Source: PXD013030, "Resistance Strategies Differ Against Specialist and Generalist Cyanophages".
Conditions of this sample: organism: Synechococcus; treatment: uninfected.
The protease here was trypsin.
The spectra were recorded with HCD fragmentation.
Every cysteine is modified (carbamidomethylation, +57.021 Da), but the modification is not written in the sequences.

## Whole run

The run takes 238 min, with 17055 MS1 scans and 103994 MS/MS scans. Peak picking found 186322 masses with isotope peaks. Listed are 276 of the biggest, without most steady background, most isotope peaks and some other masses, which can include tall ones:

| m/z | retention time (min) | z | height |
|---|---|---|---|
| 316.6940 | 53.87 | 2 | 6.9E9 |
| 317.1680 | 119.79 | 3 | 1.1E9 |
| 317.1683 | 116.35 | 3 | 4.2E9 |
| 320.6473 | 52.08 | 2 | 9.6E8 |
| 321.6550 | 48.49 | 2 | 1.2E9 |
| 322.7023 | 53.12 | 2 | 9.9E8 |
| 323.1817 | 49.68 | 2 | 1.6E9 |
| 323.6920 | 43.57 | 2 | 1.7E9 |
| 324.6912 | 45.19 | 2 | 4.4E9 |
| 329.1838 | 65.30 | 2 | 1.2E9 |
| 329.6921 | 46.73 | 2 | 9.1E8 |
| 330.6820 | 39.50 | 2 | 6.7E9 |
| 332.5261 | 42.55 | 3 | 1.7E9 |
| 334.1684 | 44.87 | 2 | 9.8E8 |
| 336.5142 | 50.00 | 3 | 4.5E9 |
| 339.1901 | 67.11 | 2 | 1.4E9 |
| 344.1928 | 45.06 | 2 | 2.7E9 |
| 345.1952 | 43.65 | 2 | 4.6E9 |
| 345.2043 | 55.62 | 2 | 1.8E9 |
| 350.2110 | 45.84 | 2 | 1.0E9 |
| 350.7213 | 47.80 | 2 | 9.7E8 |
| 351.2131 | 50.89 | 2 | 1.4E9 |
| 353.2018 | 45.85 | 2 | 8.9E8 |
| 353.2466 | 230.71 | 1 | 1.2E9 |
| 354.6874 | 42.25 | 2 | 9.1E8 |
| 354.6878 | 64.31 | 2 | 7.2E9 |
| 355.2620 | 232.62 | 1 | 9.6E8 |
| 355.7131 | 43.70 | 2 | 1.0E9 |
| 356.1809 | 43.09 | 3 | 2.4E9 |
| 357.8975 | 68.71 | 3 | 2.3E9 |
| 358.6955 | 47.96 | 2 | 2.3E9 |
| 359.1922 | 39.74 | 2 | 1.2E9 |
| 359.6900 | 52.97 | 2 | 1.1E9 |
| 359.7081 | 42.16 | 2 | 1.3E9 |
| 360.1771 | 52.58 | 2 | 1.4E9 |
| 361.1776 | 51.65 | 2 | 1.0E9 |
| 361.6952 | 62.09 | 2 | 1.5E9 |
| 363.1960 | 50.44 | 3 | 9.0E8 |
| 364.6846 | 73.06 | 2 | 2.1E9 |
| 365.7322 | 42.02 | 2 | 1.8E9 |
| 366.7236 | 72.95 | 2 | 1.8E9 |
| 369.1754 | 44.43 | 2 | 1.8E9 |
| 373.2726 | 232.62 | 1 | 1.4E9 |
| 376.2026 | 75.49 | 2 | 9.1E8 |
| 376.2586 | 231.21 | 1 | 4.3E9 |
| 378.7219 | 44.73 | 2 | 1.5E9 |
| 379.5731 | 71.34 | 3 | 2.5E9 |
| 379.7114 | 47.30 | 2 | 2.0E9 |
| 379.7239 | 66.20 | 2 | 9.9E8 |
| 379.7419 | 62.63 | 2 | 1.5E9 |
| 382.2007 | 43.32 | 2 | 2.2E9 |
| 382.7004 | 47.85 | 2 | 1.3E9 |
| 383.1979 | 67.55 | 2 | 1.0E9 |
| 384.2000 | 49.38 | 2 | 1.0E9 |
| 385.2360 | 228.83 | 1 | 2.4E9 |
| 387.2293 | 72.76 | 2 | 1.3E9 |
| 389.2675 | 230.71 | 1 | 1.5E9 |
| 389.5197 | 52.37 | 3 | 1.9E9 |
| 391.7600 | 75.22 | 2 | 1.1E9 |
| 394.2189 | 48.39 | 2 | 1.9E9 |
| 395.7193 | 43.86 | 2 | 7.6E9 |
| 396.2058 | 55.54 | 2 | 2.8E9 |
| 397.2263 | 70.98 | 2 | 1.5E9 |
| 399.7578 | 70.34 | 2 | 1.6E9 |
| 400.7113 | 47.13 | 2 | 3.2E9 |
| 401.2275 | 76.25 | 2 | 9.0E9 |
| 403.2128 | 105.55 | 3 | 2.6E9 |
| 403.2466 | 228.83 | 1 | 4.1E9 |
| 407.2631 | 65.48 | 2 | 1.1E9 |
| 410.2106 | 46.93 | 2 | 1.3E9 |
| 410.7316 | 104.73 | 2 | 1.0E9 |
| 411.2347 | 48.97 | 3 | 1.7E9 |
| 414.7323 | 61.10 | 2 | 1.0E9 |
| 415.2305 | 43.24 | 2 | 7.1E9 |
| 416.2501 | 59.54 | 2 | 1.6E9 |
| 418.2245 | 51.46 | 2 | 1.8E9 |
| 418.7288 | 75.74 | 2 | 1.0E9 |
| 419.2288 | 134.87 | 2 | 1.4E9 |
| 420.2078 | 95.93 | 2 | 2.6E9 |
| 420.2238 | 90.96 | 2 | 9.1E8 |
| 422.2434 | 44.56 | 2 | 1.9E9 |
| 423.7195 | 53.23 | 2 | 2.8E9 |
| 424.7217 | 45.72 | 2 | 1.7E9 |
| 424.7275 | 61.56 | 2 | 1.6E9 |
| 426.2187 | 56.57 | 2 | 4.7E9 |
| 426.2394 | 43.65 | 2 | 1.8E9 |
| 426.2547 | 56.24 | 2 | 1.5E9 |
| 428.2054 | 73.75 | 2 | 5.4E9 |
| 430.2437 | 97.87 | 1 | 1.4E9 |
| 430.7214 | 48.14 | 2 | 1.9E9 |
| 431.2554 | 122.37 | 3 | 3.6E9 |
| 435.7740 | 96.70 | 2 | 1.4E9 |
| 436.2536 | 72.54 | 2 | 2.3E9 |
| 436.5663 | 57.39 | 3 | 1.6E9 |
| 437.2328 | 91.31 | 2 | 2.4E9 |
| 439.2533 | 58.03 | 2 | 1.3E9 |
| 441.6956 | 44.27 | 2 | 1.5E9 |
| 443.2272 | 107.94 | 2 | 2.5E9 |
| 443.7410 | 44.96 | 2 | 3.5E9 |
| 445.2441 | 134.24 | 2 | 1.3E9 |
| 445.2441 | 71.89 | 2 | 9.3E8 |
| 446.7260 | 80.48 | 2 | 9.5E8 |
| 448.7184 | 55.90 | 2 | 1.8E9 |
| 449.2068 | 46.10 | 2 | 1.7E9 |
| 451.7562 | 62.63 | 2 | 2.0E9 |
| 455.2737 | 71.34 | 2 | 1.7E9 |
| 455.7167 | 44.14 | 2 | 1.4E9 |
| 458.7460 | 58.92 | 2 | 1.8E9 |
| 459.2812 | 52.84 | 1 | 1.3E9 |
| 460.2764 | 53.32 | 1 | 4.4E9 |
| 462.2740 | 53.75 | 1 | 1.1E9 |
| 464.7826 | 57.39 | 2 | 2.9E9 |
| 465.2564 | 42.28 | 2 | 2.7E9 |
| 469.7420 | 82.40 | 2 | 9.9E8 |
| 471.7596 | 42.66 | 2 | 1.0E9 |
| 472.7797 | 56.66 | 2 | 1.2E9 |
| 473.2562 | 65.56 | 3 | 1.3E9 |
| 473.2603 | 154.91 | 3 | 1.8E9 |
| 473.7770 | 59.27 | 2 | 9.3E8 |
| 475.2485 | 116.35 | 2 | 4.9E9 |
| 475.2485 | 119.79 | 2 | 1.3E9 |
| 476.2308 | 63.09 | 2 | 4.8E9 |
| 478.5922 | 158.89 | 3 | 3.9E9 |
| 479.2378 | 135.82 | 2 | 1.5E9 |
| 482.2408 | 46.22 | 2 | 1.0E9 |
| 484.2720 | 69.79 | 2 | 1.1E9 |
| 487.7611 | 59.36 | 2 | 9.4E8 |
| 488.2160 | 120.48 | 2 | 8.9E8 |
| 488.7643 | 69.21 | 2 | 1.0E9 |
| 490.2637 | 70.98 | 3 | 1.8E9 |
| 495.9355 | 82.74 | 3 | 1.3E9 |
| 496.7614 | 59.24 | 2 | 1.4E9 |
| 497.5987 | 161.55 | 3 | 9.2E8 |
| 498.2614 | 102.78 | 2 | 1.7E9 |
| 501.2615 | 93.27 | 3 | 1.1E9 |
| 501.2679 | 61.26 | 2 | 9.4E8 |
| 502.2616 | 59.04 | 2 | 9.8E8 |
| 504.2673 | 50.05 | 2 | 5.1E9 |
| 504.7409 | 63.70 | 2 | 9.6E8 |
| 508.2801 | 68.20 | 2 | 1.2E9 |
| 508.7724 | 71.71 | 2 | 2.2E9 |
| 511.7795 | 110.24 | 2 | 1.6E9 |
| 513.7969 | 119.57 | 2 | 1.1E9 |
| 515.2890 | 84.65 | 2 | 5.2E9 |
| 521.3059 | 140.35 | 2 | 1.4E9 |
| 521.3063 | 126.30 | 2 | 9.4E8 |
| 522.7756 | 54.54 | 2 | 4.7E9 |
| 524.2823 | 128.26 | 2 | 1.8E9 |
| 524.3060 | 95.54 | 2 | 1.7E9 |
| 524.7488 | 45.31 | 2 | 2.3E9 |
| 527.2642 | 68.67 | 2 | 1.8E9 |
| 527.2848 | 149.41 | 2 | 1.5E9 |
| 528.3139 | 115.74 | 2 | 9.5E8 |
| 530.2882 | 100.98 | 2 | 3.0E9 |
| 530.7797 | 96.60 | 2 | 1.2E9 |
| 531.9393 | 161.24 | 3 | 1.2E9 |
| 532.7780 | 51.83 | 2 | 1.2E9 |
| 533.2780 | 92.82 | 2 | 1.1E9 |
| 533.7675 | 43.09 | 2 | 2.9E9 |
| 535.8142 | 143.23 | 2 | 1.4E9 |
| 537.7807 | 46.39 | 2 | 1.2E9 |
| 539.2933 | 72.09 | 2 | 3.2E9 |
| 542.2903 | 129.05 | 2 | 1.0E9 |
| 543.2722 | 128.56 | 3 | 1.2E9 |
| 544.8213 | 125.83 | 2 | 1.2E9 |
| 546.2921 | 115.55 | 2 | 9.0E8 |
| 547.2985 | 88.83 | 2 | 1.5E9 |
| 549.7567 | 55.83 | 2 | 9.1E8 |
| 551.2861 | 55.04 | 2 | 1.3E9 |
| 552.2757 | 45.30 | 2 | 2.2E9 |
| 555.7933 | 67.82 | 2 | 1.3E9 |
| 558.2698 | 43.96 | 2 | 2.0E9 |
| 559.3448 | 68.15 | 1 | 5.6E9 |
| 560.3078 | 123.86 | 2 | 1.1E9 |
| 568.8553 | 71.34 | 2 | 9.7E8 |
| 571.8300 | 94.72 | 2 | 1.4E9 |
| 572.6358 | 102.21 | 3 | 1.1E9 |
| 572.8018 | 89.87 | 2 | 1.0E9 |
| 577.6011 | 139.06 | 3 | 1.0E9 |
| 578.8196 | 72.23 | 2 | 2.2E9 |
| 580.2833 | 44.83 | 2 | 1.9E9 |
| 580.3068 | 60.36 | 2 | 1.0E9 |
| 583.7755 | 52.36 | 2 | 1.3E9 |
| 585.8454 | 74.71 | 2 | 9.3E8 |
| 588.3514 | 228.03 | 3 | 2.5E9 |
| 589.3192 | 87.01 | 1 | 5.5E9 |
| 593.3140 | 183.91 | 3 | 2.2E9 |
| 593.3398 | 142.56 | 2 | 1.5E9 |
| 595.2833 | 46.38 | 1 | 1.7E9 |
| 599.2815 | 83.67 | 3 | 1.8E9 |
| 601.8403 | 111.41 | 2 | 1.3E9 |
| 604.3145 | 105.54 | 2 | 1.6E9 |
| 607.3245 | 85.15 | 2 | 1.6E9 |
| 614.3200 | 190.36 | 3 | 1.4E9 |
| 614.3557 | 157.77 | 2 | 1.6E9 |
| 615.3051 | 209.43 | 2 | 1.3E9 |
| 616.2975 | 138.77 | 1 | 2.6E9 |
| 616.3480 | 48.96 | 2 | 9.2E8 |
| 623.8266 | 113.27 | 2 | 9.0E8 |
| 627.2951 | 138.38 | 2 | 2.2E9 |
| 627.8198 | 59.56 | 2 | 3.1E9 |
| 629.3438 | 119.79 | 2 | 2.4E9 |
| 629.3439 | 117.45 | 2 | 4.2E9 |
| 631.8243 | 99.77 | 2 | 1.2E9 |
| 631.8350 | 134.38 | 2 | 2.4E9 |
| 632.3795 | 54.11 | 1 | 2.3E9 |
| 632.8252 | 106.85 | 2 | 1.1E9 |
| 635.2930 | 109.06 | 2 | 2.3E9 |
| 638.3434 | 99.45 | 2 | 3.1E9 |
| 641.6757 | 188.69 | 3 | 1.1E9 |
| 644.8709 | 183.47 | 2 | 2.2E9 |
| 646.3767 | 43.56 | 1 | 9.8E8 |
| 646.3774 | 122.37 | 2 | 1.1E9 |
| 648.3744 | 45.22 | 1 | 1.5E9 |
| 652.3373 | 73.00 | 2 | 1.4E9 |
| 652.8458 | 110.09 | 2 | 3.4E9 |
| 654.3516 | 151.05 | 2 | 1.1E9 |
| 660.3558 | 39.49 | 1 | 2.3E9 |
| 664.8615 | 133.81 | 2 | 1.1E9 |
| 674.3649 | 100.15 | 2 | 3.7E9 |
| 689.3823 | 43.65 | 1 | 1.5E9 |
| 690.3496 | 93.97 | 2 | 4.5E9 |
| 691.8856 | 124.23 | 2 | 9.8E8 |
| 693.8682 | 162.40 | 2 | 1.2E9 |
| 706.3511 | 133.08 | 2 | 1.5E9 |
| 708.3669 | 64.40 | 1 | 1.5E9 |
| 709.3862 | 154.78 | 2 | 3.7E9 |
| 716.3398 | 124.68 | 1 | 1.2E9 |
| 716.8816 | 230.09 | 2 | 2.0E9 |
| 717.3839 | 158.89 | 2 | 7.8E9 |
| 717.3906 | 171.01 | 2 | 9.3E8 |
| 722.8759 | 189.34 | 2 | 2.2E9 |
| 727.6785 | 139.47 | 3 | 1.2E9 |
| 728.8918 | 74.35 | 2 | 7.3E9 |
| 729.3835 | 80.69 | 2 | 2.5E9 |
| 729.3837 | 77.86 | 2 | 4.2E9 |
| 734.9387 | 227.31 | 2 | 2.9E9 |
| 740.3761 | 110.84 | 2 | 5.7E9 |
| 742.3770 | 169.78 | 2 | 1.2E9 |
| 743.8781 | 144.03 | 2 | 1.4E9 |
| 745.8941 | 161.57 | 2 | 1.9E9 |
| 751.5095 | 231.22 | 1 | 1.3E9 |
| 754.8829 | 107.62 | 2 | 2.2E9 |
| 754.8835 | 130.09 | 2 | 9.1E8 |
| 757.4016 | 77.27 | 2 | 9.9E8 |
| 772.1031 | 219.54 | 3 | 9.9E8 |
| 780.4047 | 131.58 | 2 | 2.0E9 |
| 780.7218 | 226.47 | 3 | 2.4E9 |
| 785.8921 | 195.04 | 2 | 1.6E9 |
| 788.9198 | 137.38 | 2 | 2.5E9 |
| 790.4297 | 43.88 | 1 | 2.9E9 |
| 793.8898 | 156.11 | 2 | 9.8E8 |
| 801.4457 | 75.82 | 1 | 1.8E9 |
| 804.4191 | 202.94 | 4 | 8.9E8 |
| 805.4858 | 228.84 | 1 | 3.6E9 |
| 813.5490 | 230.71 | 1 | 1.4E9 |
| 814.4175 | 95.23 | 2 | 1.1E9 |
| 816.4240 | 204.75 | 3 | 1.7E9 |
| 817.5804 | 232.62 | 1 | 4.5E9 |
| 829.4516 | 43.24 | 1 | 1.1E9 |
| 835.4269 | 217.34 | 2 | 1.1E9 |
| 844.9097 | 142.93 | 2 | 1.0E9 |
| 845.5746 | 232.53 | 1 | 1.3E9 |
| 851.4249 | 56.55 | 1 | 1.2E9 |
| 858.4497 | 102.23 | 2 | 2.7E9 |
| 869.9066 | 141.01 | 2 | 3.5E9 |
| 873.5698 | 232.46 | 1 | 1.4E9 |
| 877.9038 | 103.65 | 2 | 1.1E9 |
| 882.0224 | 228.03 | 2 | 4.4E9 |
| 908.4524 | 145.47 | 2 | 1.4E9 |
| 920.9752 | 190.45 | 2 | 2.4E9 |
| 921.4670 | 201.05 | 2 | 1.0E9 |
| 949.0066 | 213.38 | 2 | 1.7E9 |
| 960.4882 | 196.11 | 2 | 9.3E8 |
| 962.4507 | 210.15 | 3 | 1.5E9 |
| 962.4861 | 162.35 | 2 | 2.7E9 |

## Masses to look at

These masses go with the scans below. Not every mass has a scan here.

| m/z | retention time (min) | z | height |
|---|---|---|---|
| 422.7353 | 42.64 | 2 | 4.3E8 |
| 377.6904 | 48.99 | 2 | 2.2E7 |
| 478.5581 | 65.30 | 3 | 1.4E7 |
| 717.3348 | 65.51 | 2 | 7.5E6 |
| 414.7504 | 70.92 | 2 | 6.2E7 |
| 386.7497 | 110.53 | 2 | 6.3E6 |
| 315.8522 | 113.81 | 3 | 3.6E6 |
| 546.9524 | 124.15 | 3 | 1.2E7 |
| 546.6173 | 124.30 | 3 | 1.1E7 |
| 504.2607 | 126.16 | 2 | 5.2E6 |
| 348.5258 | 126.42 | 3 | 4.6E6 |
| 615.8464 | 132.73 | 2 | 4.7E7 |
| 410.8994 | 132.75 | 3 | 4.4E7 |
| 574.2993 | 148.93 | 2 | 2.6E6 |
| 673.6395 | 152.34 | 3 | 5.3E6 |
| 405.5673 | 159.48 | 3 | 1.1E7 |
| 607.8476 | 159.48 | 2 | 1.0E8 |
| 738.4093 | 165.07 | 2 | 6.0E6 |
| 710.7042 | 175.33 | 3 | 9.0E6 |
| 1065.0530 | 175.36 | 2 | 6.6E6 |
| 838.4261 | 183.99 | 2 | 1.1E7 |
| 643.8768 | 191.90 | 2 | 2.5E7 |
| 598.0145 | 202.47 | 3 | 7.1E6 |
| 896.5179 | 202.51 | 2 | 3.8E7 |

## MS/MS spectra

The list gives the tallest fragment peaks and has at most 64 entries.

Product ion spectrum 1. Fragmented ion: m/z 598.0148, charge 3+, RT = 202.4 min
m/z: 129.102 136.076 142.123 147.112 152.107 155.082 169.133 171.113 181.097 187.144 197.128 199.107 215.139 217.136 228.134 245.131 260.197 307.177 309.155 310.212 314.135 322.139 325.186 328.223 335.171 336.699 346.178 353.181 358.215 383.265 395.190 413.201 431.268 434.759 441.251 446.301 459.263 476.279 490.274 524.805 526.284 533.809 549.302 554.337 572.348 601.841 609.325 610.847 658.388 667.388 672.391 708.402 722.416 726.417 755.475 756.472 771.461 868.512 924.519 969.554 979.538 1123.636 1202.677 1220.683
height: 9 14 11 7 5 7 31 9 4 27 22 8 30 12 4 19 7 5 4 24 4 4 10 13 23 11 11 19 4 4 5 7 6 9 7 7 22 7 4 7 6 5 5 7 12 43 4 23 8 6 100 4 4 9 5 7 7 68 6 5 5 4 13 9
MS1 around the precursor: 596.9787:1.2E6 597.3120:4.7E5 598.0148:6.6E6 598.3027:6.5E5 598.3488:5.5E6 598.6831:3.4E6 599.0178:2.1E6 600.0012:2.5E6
Peptide: LTLMIPGPTPVPESVLK (prob. 99%)
Peak identities:
y6	672.391
y8	868.512
y12-H2O^2	601.841
b2	215.139
a2	187.144
b3-H2O	310.212
y12^2	610.847
b4	459.263
b2-H2O	197.128
internal PGPT	353.181
internal LM	245.131
b3	328.223
y12-H2O	1202.677
internal LM-CO	217.136
b5	572.348
internal TLM	346.178
y6^2	336.699
b7	726.417
y1-H2O	129.102
y12	1220.683
internal PT-CO	171.113
y8^2	434.759
y13-H2O^2	658.388
internal PT	199.107
y7	771.461
internal PG	155.082
y9-H2O^2	476.279
y1	147.112
b5-H2O	554.337
y2	260.197
internal VPES	413.201
b4-H2O	441.251
y10-H2O^2	524.805
y4	446.301
a4	431.268
internal PESVL	526.284
b9	924.519
y13^2	667.388
y10^2	533.809
internal PGPTPV	549.302
y9	969.554
y11	1123.636
internal LMI	358.215
internal PES	314.135
internal PVPESV	609.325
internal PT-H2O	181.097

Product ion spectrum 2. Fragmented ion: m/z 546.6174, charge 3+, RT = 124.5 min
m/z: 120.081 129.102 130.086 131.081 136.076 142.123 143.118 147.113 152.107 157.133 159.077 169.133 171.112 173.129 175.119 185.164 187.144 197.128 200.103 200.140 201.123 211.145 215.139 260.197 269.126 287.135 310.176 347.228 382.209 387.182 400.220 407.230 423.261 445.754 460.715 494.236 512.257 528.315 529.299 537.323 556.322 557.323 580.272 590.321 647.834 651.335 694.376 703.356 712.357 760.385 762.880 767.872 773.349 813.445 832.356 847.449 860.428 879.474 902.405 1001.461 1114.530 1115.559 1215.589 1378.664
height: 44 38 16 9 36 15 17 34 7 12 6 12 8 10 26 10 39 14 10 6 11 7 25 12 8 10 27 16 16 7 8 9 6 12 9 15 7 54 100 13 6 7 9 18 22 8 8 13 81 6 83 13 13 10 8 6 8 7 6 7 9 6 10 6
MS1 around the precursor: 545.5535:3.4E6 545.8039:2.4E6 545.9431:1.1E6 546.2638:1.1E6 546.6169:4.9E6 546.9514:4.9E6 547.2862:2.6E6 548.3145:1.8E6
Peptide: LTEDADRVSEVLYK (prob. 99%)
Peak identities:
y13^2	762.880
y12^2	712.357
a2	187.144
y1-H2O	129.102
imm(Y)	136.076
y1	147.113
y2	310.176
b2	215.139
y11^2	647.834
y10^2	590.321
y1-NH3	130.086
b9^2	494.236
b2-H2O	197.128
y12-H2O^2	703.356
b11	1215.589
y3	423.261

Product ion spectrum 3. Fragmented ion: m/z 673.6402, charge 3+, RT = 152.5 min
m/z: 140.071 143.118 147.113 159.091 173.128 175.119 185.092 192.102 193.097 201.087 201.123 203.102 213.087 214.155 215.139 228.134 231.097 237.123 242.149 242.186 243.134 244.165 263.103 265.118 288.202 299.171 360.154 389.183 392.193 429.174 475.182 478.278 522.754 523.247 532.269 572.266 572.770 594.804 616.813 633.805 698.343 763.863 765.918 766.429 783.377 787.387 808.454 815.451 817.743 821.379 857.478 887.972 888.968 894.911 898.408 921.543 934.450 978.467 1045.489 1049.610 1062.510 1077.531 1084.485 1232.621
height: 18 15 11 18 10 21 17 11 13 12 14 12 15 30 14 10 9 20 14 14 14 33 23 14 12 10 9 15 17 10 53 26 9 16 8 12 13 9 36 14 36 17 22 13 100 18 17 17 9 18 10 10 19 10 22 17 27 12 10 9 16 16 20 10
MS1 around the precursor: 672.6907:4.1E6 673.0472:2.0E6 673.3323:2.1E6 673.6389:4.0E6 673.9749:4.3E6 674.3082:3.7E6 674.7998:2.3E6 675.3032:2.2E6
Peptide: ETFDMYGIQFDGHPHPK (prob. 99%)
Peak identities:
b4-H2O	475.182
y11^2	616.813
y12^2	698.343
y2	244.165
y8	934.450
y4	478.278
y14^2	821.379
y7	787.387
y13^2	763.863
y9-NH3^2	523.247
y9	1062.510
b2-H2O	213.087
a2	203.102
y1	147.113
y11	1232.621
y9-NH3	1045.489
y15^2	894.911
internal GIQ	299.171
y9-H2O^2	522.754
b2	231.097
b3-H2O	360.154

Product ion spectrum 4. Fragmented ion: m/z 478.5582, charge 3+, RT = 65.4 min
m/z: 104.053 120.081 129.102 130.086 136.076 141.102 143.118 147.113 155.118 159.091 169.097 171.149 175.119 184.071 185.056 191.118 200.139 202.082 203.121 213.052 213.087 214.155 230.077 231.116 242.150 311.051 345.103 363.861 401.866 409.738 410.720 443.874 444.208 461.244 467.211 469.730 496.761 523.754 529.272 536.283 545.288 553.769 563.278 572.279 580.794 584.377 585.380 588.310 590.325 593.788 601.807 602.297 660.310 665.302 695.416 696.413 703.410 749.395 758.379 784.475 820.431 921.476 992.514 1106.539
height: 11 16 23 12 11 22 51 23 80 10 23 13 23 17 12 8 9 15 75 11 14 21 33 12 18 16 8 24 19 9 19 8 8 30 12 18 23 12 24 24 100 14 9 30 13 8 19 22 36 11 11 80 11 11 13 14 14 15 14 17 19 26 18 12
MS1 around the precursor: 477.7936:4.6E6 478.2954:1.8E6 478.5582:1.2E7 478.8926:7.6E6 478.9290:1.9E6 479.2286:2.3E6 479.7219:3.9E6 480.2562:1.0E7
Peptide: NDDPATASRPFDK (prob. 99%)
Peak identities:
y10^2	545.288
b2	230.077
y8^2	461.244
y8	921.476
y10^3	363.861
y10-H2O^2	536.283
y1	147.113
y9^2	496.761
y1-H2O	129.102
y7^2	410.720
y7	820.431
y9	992.514
imm(F)	120.081
a2	202.082
y6	749.395
y1-NH3	130.086
b2-NH3	213.052
y12^2	660.310
b3	345.103

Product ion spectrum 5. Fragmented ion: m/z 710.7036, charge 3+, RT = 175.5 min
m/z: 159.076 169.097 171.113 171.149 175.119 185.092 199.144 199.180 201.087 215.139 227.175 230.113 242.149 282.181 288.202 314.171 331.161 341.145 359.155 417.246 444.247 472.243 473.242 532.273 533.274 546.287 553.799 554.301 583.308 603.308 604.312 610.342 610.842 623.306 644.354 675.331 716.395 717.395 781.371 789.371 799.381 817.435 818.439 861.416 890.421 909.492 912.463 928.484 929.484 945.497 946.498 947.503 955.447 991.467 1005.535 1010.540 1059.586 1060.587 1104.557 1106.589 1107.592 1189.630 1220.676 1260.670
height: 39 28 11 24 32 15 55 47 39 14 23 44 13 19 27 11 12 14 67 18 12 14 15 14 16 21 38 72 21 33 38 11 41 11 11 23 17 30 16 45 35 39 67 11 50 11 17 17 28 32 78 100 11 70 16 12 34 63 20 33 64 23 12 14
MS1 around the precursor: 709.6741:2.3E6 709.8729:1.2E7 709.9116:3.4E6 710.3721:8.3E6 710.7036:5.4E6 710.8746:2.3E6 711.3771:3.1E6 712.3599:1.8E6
Peptide: LLPAITAESEITTNEEEIR at M+1 (prob. 99%)
Peak identities:
y8	991.467
y7	890.421
a2	199.180
y6	789.371
y1	175.119
y2	288.202
b2	227.175
y5	675.331
y4	546.287
y9	1104.557
y3	417.246

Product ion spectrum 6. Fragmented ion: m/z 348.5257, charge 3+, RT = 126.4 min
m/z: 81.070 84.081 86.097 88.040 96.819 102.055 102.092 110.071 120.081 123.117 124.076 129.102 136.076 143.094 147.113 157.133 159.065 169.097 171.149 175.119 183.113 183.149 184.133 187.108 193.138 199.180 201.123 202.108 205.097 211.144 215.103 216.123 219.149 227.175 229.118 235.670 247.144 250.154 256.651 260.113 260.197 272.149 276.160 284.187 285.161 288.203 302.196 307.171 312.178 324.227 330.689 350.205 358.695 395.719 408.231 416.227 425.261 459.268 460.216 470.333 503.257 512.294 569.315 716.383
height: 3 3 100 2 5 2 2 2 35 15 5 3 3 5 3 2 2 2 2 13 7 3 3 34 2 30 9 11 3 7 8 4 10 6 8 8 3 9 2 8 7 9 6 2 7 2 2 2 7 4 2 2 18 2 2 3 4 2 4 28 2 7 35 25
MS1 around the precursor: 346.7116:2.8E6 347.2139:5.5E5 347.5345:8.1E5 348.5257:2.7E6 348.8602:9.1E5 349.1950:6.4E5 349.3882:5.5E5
Peptide: LDVFGSIHR (prob. 99%)
Peak identities:
imm(L/I)	86.097
y5	569.315
imm(F)	120.081
internal DV-CO	187.108
y6	716.383
y6^2	358.695
y1	175.119
internal VF-CO	219.149
a2	201.123
internal DV	215.103
b2	229.118
y5^2	285.161
y2	312.178
y4	512.294
y3	425.261
internal VF	247.144
internal FG	205.097
imm(H)	110.071
y4^2	256.651
imm(D)	88.040
y7^2	408.231

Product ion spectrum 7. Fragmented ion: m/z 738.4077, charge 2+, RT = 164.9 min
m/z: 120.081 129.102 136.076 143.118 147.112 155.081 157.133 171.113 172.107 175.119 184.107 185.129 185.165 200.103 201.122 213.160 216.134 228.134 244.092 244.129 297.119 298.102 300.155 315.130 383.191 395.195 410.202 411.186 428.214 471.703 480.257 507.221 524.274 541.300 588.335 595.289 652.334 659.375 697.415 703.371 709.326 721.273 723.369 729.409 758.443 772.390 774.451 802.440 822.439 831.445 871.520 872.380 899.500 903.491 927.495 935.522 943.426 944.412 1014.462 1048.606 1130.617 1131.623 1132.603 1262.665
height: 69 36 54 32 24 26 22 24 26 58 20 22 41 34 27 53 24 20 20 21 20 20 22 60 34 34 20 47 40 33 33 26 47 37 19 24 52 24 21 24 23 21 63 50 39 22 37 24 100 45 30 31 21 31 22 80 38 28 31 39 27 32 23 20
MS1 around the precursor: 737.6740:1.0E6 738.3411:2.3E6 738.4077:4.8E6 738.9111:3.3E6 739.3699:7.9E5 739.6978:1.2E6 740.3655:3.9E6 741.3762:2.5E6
Peptide: QADLLIVAGTVTM(ox)K (prob. 99%)
Peak identities:
y8	822.439
y9	935.522
y7	723.369
b3	315.130
y6	652.334
precursor-H2O^2	729.409
b4-NH3	411.186
b5-NH3	524.274
b4	428.214
y10	1048.606
y8-CH4SO	758.443
b5	541.300
y1-H2O	129.102
y3	395.195
b2	200.103
y9-CH4SO	871.520
a2	172.107
y1	147.112
y7-CH4SO	659.375
internal ADL	300.155
internal VAG	228.134
b4-H2O	410.202
b3-H2O	297.119
b3-NH3	298.102
y6-CH4SO	588.335

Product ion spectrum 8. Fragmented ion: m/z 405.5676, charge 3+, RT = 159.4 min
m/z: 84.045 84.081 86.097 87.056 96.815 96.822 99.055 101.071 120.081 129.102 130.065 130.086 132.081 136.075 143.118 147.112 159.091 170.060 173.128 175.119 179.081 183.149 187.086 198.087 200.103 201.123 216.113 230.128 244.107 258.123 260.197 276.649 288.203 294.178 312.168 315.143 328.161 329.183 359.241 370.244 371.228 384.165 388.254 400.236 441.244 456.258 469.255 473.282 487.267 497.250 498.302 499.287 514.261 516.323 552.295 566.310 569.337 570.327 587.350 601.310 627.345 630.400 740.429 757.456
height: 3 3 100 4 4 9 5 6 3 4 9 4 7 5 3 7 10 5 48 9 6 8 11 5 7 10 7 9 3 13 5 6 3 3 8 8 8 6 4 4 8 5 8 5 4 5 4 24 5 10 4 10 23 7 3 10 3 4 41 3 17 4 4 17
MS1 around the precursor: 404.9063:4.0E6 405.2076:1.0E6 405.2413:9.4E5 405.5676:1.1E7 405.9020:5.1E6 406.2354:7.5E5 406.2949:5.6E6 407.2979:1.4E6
Peptide: SIAWGIAQQLK (prob. 99%)
Peak identities:
imm(L/I)	86.097
a2	173.128
y5	587.350
y7	757.456
internal AW	258.123
y4-NH3	499.287
imm(W)	159.091
b2	201.123
b5-H2O	497.250
internal AW-CO	230.128
y3	388.254
internal AQQ	328.161
internal AWG	315.143
y3-NH3	371.228
internal AQ	200.103
y1	147.112
internal WG-CO	216.113
imm(Q)	101.071
y2	260.197
y3-H2O	370.244
y5-NH3	570.327
y4-H2O	498.302
y1-NH3	130.086
internal IAQQ	441.244
y1-H2O	129.102
y7-NH3	740.429
internal WG	244.107
imm(K-NH3)	84.081
imm(Q-NH3)	84.045
y5^2	294.178

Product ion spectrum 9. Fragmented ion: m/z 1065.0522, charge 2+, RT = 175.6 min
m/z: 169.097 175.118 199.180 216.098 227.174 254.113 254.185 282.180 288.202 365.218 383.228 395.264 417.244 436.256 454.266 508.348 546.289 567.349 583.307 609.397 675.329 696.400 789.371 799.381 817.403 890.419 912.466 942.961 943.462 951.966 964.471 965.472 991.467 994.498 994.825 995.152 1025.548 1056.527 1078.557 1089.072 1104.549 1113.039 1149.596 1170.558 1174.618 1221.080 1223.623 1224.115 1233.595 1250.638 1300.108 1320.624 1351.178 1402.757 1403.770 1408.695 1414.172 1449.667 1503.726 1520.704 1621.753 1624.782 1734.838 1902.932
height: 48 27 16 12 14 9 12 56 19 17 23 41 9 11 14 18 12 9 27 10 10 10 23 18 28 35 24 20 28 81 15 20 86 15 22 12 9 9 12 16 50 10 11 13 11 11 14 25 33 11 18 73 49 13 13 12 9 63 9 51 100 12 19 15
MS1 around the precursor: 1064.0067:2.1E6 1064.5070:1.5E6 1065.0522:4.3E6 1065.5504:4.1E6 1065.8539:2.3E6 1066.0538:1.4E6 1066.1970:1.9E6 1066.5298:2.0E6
Peptide: LLPAITAESEITTNEEEIR (prob. 99%)
Peak identities:
y14	1621.753
y8	991.467
y17^2	951.966
y11	1320.624
y12	1449.667
internal LPA	282.180
y13	1520.704
y9	1104.549
internal PA	169.097
b4	395.264
y7	890.419
y10	1233.595
y17-H2O^2 M+1	943.462
y1	175.118
internal PAITAE	583.307
y6	789.371
internal PAIT	383.228
y17-H2O^2	942.961
y15	1734.838
y2	288.202
b5	508.348
a2	199.180
y17	1902.932
internal PAITA	454.266
b2	227.174
internal TN	216.098
y4	546.289
y5	675.329
b6	609.397
y3	417.244
b10	1025.548
precursor-NH3^2	1056.527

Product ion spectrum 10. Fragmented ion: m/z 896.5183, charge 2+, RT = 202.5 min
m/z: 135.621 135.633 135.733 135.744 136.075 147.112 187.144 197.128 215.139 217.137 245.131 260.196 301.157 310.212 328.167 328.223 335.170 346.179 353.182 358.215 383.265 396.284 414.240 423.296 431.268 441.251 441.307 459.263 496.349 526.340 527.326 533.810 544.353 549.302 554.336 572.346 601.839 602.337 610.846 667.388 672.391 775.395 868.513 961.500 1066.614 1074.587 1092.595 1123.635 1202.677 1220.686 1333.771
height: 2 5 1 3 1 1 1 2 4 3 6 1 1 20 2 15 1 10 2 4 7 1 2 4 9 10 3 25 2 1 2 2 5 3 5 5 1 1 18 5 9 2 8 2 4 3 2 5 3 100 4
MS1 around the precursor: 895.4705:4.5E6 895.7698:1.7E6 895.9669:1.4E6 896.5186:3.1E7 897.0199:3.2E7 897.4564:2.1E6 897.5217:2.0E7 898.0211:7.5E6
Same neutral mass as scan 1, at another charge and at about the same time. Shared peaks include scan 1's y2, y6, y8, y10^2, y11, y12, y12^2 and y13^2.
Peptide: LTLMIPGPTPVPESVLK (prob. 99%)
Peak identities:
y12	1220.686
b4	459.263
b3-H2O	310.212
y12^2	610.846
b3	328.223
b4-H2O	441.251
internal TLM	346.179
y6	672.391
a4	431.268
y8	868.513
internal LM	245.131
b5-H2O	554.336
b5	572.346
y13^2	667.388
a5	544.353
y11	1123.635
b2	215.139
y10	1066.614
y13	1333.771
internal LMI	358.215
internal PGPTPV	549.302
y12-H2O	1202.677
internal LM-CO	217.137
b2-H2O	197.128
internal TLM-H2O	328.167
y10^2	533.810
internal PGPT	353.182
y2	260.196
a2	187.144
y12-NH3^2	602.337
y12-H2O^2	601.839
y1	147.112

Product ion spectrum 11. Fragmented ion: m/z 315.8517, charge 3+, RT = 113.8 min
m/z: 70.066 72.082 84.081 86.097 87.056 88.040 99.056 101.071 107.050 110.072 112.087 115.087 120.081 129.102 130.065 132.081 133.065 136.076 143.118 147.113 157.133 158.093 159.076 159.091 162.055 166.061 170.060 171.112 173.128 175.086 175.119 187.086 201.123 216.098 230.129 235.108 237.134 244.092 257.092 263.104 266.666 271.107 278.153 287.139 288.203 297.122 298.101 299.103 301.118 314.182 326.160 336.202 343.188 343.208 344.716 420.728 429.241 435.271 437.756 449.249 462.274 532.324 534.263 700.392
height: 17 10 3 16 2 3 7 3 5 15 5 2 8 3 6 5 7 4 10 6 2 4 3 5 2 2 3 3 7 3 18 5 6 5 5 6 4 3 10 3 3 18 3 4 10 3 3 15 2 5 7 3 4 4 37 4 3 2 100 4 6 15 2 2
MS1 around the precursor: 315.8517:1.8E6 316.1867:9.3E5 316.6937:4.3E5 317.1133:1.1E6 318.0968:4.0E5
Peptide: AWRPFLR (prob. 99%)
Peak identities:
y6^2	437.756
y5^2	344.716
y1	175.119
imm(P)	70.066
imm(L/I)	86.097
y4	532.324
y2	288.203
imm(F)	120.081
a2	230.129
imm(W)	159.091
imm(R-NH3)	112.087
y1-NH3	158.093
internal WR	343.188
y6-NH3^2	429.241
y5-NH3^2	336.202
y4^2	266.666
y3	435.271

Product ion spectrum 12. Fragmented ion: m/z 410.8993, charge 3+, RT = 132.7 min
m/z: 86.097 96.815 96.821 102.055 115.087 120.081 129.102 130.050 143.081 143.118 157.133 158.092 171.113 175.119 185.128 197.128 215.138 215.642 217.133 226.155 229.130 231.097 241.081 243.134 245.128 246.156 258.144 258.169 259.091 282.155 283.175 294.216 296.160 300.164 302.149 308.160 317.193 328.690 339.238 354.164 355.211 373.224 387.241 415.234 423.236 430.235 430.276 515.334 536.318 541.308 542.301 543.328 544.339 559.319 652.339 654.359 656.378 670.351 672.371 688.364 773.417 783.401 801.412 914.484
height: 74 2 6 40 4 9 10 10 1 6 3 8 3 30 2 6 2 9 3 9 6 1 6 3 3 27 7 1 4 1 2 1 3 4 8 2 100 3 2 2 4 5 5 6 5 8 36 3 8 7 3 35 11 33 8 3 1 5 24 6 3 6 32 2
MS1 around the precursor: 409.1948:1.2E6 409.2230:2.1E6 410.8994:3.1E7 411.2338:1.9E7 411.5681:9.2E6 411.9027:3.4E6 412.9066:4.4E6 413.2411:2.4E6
Peptide: KPFGLEELAAR (prob. 99%)
Peak identities:
y3	317.193
imm(L/I)	86.097
imm(E)	102.055
y4	430.276
b5	543.328
y5	559.319
b7	801.412
y1	175.119
y2	246.156
b6	672.371
y4^2	215.642
imm(F)	120.081
b2	226.155
internal PFG	302.149
y1-NH3	158.092
y5-H2O	541.308
internal GL-CO	143.118
internal PFGL	415.234
y6	688.364
y2-NH3	229.130
internal EE-H2O	241.081
b7-H2O	783.401
y6-H2O	670.351
b3	373.224
internal EE	259.091
b3-H2O	355.211
y3-NH3	300.164
internal AA-CO	115.087
a5	515.334
internal GL	171.113
internal PF-CO	217.133
internal PF	245.128
b6-H2O	654.359
internal LE	243.134
a7	773.417
internal LA-CO	157.133
internal LA	185.128
internal LE-CO	215.138
internal AA	143.081
internal EE-CO	231.097

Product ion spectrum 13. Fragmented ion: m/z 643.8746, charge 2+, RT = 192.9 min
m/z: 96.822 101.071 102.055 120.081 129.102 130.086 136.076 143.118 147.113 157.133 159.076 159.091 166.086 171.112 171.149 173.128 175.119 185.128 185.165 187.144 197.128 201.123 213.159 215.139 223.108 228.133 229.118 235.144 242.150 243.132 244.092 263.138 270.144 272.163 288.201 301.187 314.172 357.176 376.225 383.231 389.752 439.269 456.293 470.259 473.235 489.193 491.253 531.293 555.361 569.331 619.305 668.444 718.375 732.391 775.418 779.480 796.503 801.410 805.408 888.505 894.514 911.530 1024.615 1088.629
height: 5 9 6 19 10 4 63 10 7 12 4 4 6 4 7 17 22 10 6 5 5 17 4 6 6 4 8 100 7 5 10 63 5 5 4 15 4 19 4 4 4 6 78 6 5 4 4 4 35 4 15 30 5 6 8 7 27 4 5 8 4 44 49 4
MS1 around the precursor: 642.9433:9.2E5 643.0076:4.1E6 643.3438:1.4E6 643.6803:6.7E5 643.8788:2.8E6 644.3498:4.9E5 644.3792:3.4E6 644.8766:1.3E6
Peptide: YVLDQLVPALR (prob. 99%)
Peak identities:
a2	235.144
y4	456.293
b2	263.138
imm(Y)	136.076
y9	1024.615
y8	911.530
y5	555.361
y6	668.444
y7	796.503
y1	175.119
internal LDQ	357.176
internal LD-CO	201.123
b5	619.305
internal AL-CO	157.133
internal AL	185.128
internal DQ	244.092
imm(Q)	101.071
internal LD	229.118
internal QL	242.150
y7-NH3	779.480
internal LDQL	470.259
internal VL-CO	185.165
y4-NH3	439.269
b6	732.391
internal VP	197.128
b4-H2O	473.235
b4	491.253
b3	376.225
y2	288.201
internal VL	213.159

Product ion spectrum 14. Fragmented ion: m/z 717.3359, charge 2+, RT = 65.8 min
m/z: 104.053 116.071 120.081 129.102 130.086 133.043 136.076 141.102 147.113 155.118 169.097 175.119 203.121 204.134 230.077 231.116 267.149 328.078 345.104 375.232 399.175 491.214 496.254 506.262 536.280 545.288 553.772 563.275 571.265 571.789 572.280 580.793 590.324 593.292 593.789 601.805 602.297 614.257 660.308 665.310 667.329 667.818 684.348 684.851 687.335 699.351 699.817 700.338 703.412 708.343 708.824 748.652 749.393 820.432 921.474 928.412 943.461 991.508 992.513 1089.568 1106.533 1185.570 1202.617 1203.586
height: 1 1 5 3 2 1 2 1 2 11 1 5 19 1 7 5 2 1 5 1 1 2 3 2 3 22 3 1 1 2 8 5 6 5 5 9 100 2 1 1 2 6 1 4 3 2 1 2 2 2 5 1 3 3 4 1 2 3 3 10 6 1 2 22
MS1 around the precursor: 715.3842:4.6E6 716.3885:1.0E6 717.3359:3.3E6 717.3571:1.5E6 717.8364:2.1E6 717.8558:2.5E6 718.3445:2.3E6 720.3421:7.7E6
The same neutral mass as scan 4, at another charge and at about the same time. Recurring here: that scan's b3, y1, y6, y7, y8, y9, y10^2 and y12^2.
Peptide: NDDPATASRPFDK (prob. 99%)
Peak identities:
y10^2	545.288
y10	1089.568
b2	230.077
imm(F)	120.081
b3	345.104
precursor-NH3^2	708.824
y8	921.474
y7	820.432
y1-H2O	129.102
y9	992.513
y6	749.393
y10-H2O^2	536.280
y1	147.113
y4	506.262
y1-NH3	130.086
b3-NH3	328.078
y12^2	660.308
b9	928.412

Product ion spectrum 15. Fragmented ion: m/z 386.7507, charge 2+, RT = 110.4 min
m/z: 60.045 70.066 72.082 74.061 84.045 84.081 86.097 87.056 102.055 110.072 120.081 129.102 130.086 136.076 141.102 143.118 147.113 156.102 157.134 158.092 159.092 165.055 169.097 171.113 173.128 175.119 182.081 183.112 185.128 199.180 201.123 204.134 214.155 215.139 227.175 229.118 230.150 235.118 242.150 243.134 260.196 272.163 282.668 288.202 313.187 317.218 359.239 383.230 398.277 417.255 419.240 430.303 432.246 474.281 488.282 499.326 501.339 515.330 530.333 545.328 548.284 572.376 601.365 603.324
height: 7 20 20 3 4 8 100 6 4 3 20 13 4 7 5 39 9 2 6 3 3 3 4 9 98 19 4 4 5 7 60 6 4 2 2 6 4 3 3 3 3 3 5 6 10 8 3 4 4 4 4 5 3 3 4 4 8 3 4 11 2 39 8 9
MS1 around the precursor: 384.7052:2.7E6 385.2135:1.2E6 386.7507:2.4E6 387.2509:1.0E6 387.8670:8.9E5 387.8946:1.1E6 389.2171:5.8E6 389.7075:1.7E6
Peptide: SLAALGIK (prob. 99%)
Peak identities:
imm(L/I)	86.097
a2	173.128
b2	201.123
internal LG-CO	143.118
y6	572.376
y1-H2O	129.102
internal AALG	313.187
internal LG	171.113
y1	147.113
y3	317.218
imm(K-NH3)	84.081
y5	501.339
a1	60.045
internal LA-CO	157.134
internal LA	185.128
y4	430.303
y1-NH3	130.086
b2-H2O	183.112
b3	272.163
y2	260.196
internal ALG	242.150

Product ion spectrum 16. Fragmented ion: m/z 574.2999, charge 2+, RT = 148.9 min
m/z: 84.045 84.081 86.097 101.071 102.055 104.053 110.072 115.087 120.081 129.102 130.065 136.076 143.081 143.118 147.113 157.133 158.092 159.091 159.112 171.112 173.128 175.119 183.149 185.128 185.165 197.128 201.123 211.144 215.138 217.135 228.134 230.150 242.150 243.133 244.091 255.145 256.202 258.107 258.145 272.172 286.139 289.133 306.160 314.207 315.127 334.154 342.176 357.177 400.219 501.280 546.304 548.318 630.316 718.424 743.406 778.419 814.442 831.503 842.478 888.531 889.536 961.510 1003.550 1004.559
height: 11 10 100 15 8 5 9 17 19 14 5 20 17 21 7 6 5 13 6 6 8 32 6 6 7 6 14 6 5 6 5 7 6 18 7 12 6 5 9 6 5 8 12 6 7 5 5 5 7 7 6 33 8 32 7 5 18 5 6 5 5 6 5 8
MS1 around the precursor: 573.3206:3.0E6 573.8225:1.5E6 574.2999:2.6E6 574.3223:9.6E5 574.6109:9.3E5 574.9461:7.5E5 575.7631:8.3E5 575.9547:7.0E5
Peptide: WFALEASAPR (prob. 99%)
Peak identities:
imm(L/I)	86.097
y1	175.119
imm(F)	120.081
y8	814.442
imm(W)	159.091
a2	306.160
y2-NH3	255.145
imm(E-H2O)	84.045
y6	630.316
imm(E)	102.055
y7	743.406
y5	501.280
y2	272.172
y9	961.510
y1-NH3	158.092
b2	334.154

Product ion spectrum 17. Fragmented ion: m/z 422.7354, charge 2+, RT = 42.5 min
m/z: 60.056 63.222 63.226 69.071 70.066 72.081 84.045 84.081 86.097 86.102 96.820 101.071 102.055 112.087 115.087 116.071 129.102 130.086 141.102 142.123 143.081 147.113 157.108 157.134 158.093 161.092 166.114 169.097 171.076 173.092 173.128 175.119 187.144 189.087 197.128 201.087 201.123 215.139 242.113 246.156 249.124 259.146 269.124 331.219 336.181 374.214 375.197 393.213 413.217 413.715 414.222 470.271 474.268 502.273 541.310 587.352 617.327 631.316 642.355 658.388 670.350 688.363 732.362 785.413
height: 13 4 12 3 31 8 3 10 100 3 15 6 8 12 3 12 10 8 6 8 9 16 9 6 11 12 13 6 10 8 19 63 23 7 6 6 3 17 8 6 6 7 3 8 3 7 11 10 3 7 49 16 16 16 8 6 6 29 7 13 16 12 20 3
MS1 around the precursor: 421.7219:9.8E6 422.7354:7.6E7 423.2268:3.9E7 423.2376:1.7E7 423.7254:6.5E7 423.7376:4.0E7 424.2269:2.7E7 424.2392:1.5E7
Peptide: RAIEAER (prob. 98%)
Peak identities:
imm(L/I)	86.097
y1	175.119
precursor-NH3^2	414.222
b4	470.271
b6	670.350
imm(R-NH3)	112.087
y6	688.363
y1-NH3	158.093
y3	375.197
y1-H2O	157.108
imm(E)	102.055
b5	541.310
a6	642.355
y5	617.327
imm(E-H2O)	84.045

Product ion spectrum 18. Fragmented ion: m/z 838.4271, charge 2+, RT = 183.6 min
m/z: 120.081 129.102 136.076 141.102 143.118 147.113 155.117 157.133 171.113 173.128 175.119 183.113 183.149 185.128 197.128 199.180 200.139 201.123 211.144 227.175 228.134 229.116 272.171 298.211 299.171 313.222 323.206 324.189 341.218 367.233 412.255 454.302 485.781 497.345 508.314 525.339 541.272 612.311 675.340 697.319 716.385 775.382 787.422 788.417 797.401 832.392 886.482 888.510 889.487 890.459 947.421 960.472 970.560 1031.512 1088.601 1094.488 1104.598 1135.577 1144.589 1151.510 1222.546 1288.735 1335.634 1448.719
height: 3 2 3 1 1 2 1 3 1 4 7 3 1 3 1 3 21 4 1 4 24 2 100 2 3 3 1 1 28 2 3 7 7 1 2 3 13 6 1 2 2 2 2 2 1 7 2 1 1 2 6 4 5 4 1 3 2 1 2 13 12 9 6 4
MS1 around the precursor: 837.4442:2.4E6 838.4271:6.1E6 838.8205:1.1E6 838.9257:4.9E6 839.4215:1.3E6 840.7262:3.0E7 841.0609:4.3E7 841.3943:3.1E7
Peptide: NILLAGFDGYAPGDPR (prob. 99%)
Peak identities:
y2	272.171
b3	341.218
b2	228.134
a2	200.139
y11	1151.510
y5	541.272
y12	1222.546
y8	832.392
y1	175.119
b4	454.302
y13	1335.634
y9	947.421
y6	612.311
y14	1448.719
internal IL	227.175
y10	1094.488
imm(Y)	136.076
b5	525.339
internal LA-CO	157.133
internal IL-CO	199.180
imm(F)	120.081
internal LA	185.128
a3	313.222
b5-NH3	508.314
internal LLA	298.211
b3-NH3	324.189
a5	497.345
b3-H2O	323.206
b11	1135.577

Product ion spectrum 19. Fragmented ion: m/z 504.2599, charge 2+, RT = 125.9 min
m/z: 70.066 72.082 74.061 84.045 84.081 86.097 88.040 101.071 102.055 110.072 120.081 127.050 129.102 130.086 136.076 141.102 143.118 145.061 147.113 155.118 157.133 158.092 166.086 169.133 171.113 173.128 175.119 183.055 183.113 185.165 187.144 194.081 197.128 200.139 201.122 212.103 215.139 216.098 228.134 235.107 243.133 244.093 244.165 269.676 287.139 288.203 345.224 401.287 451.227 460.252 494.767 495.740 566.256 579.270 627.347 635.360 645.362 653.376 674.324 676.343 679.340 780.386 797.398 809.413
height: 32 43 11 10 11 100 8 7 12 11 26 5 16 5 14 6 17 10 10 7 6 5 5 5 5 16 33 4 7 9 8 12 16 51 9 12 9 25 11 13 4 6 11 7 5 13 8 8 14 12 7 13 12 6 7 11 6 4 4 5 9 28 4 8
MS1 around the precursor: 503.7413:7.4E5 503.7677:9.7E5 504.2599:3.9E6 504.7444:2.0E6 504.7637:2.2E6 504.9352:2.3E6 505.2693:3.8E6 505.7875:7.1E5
Peptide: NITLN(deam)FER (prob. 99%)
Peak identities:
imm(L/I)	86.097
a2	200.139
y1	175.119
y6	780.386
imm(F)	120.081
y3	451.227
imm(E)	102.055
y4	566.256
b2	228.134
imm(T)	74.061
imm(E-H2O)	84.045
y5	679.340
y1-NH3	158.092

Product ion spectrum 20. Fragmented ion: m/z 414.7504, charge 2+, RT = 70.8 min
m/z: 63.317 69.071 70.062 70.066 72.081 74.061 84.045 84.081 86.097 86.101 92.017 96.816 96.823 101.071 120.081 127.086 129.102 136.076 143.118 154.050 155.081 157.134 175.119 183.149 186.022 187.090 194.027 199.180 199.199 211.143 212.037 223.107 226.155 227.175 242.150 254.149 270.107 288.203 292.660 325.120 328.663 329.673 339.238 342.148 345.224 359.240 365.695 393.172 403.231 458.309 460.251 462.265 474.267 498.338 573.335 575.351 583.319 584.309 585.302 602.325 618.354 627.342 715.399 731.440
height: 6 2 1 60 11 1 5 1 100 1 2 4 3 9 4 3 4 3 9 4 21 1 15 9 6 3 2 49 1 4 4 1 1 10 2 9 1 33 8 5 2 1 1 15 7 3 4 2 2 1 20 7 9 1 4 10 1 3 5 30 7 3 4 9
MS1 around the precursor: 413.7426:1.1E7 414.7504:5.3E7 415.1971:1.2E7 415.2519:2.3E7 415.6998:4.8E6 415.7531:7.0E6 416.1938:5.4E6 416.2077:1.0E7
Peptide: IIQADLR (prob. 99%)
Peak identities:
imm(L/I)	86.097
a2	199.180
y2	288.203
y5	602.325
y1	175.119
b2	227.175
y4	474.267
imm(Q)	101.071
y5-H2O^2	292.660
imm(Q-NH3)	84.045
y5-NH3	585.302
y5-H2O	584.309
internal IQ	242.150
y3	403.231

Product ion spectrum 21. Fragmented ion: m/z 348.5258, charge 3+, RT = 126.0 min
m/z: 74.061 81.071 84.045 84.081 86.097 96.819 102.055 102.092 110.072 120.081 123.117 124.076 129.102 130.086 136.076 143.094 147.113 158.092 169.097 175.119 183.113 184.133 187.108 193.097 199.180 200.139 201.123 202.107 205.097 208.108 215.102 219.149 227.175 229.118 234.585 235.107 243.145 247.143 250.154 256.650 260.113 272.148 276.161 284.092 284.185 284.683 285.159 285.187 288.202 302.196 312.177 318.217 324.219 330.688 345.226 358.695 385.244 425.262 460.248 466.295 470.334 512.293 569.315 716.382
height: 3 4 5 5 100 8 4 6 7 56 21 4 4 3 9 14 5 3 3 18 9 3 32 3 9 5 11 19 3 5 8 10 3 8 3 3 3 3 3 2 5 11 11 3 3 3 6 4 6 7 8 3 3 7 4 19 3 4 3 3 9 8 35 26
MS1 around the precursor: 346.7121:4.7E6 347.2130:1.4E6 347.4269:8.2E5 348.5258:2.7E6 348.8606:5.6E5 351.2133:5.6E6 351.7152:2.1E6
The same precursor as scan 6 and at about the same time. Recurring here: scan 6's y2, y3, y4, y4^2, y5, y5^2, y6 and y6^2.
Peptide: LDVFGSIHR (prob. 99%)
Peak identities:
imm(L/I)	86.097
imm(F)	120.081
y5	569.315
internal DV-CO	187.108
y6	716.382
y6^2	358.695
y1	175.119
a2	201.123
internal VF-CO	219.149
y2	312.177
internal DV	215.102
b2	229.118
y4	512.293
imm(H)	110.072
y5^2	285.159
y3	425.262
internal FG	205.097
internal VF	247.143
y1-NH3	158.092
y4^2	256.650

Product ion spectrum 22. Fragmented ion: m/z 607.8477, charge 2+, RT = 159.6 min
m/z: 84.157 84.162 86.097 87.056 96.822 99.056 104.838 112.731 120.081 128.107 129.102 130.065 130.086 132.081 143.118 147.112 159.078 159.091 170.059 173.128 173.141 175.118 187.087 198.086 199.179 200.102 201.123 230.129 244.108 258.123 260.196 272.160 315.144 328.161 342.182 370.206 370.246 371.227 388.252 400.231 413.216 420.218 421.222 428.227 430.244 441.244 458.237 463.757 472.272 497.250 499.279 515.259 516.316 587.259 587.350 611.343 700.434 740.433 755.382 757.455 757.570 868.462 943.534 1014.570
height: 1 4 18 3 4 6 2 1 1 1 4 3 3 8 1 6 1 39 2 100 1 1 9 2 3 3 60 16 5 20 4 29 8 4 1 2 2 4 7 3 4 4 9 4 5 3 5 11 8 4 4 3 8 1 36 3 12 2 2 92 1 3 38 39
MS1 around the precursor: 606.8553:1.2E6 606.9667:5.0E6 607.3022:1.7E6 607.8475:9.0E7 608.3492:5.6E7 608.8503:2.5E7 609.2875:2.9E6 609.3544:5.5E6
The same neutral mass as scan 8, at another charge and at about the same time. The peaks in common include scan 8's b2, y1, y2, y3, y5 and y7.
Peptide: SIAWGIAQQLK (prob. 99%)
Peak identities:
a2	173.128
y7	757.455
b2	201.123
imm(W)	159.091
y9	1014.570
y8	943.534
y5	587.350
b3	272.160
internal AW	258.123
imm(L/I)	86.097
internal AW-CO	230.129
y6	700.434
y8-NH3^2	463.757
y4	516.316
y8^2	472.272
internal AWG	315.144
y3	388.252
y1	147.112
internal WG	244.108
a4	430.244
b4	458.237
internal AQQ	328.161
b5-H2O	497.250
y3-NH3	371.227
y2	260.196
y1-H2O	129.102
internal IAWG	428.227
internal IAQQ	441.244
b5	515.259
y1-NH3	130.086
internal AQ	200.102
y3-H2O	370.246
internal QQL	370.206
y7-NH3	740.433

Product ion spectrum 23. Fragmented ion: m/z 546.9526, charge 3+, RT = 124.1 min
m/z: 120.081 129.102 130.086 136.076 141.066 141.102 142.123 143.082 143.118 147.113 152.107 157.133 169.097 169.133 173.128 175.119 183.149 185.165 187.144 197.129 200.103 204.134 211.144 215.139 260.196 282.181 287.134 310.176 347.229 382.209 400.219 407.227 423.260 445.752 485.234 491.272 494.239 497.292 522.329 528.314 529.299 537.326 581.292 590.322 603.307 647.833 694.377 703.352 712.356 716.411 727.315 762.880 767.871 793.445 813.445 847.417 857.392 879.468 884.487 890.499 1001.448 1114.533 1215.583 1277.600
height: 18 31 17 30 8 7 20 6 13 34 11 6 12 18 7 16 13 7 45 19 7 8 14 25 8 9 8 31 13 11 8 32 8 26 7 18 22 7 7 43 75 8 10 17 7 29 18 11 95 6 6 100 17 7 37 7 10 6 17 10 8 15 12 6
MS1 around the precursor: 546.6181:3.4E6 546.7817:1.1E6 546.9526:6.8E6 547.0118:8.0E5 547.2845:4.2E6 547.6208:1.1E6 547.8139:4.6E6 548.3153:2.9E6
Peptide: LTEDADRVSEVLYK at M+1 (prob. 99%)
Peak identities:
y13^2	762.880
y12^2	712.356
a2	187.144
y1	147.113
y1-H2O	129.102
y2	310.176
imm(Y)	136.076
y11^2	647.833
b2	215.139
b9^2	494.239
b2-H2O	197.129
y10^2	590.322
y1-NH3	130.086
b11	1215.583
y12-H2O^2	703.352
y3	423.260
y8^2	497.292
b9-H2O^2	485.234
y4	522.329

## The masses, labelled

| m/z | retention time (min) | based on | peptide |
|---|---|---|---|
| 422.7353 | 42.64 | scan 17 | RAIEAER |
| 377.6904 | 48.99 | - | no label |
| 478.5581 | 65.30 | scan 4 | NDDPATASRPFDK |
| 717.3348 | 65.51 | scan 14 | NDDPATASRPFDK |
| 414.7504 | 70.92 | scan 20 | IIQADLR |
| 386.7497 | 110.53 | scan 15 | SLAALGIK |
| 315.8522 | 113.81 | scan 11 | AWRPFLR |
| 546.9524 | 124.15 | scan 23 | LTEDADRVSEVLYK at M+1 |
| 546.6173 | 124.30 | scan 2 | LTEDADRVSEVLYK |
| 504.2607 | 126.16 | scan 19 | NITLN(deam)FER |
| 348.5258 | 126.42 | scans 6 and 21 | LDVFGSIHR |
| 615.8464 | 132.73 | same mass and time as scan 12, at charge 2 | KPFGLEELAAR |
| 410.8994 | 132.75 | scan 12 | KPFGLEELAAR |
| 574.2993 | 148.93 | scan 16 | WFALEASAPR |
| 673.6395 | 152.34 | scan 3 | ETFDMYGIQFDGHPHPK |
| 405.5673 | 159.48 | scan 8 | SIAWGIAQQLK |
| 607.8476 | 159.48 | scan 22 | SIAWGIAQQLK |
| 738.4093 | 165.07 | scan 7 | QADLLIVAGTVTM(ox)K |
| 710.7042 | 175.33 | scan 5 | LLPAITAESEITTNEEEIR at M+1 |
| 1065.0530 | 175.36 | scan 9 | LLPAITAESEITTNEEEIR |
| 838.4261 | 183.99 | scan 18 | NILLAGFDGYAPGDPR |
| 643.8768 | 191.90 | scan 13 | YVLDQLVPALR |
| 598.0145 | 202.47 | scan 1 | LTLMIPGPTPVPESVLK |
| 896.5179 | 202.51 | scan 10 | LTLMIPGPTPVPESVLK |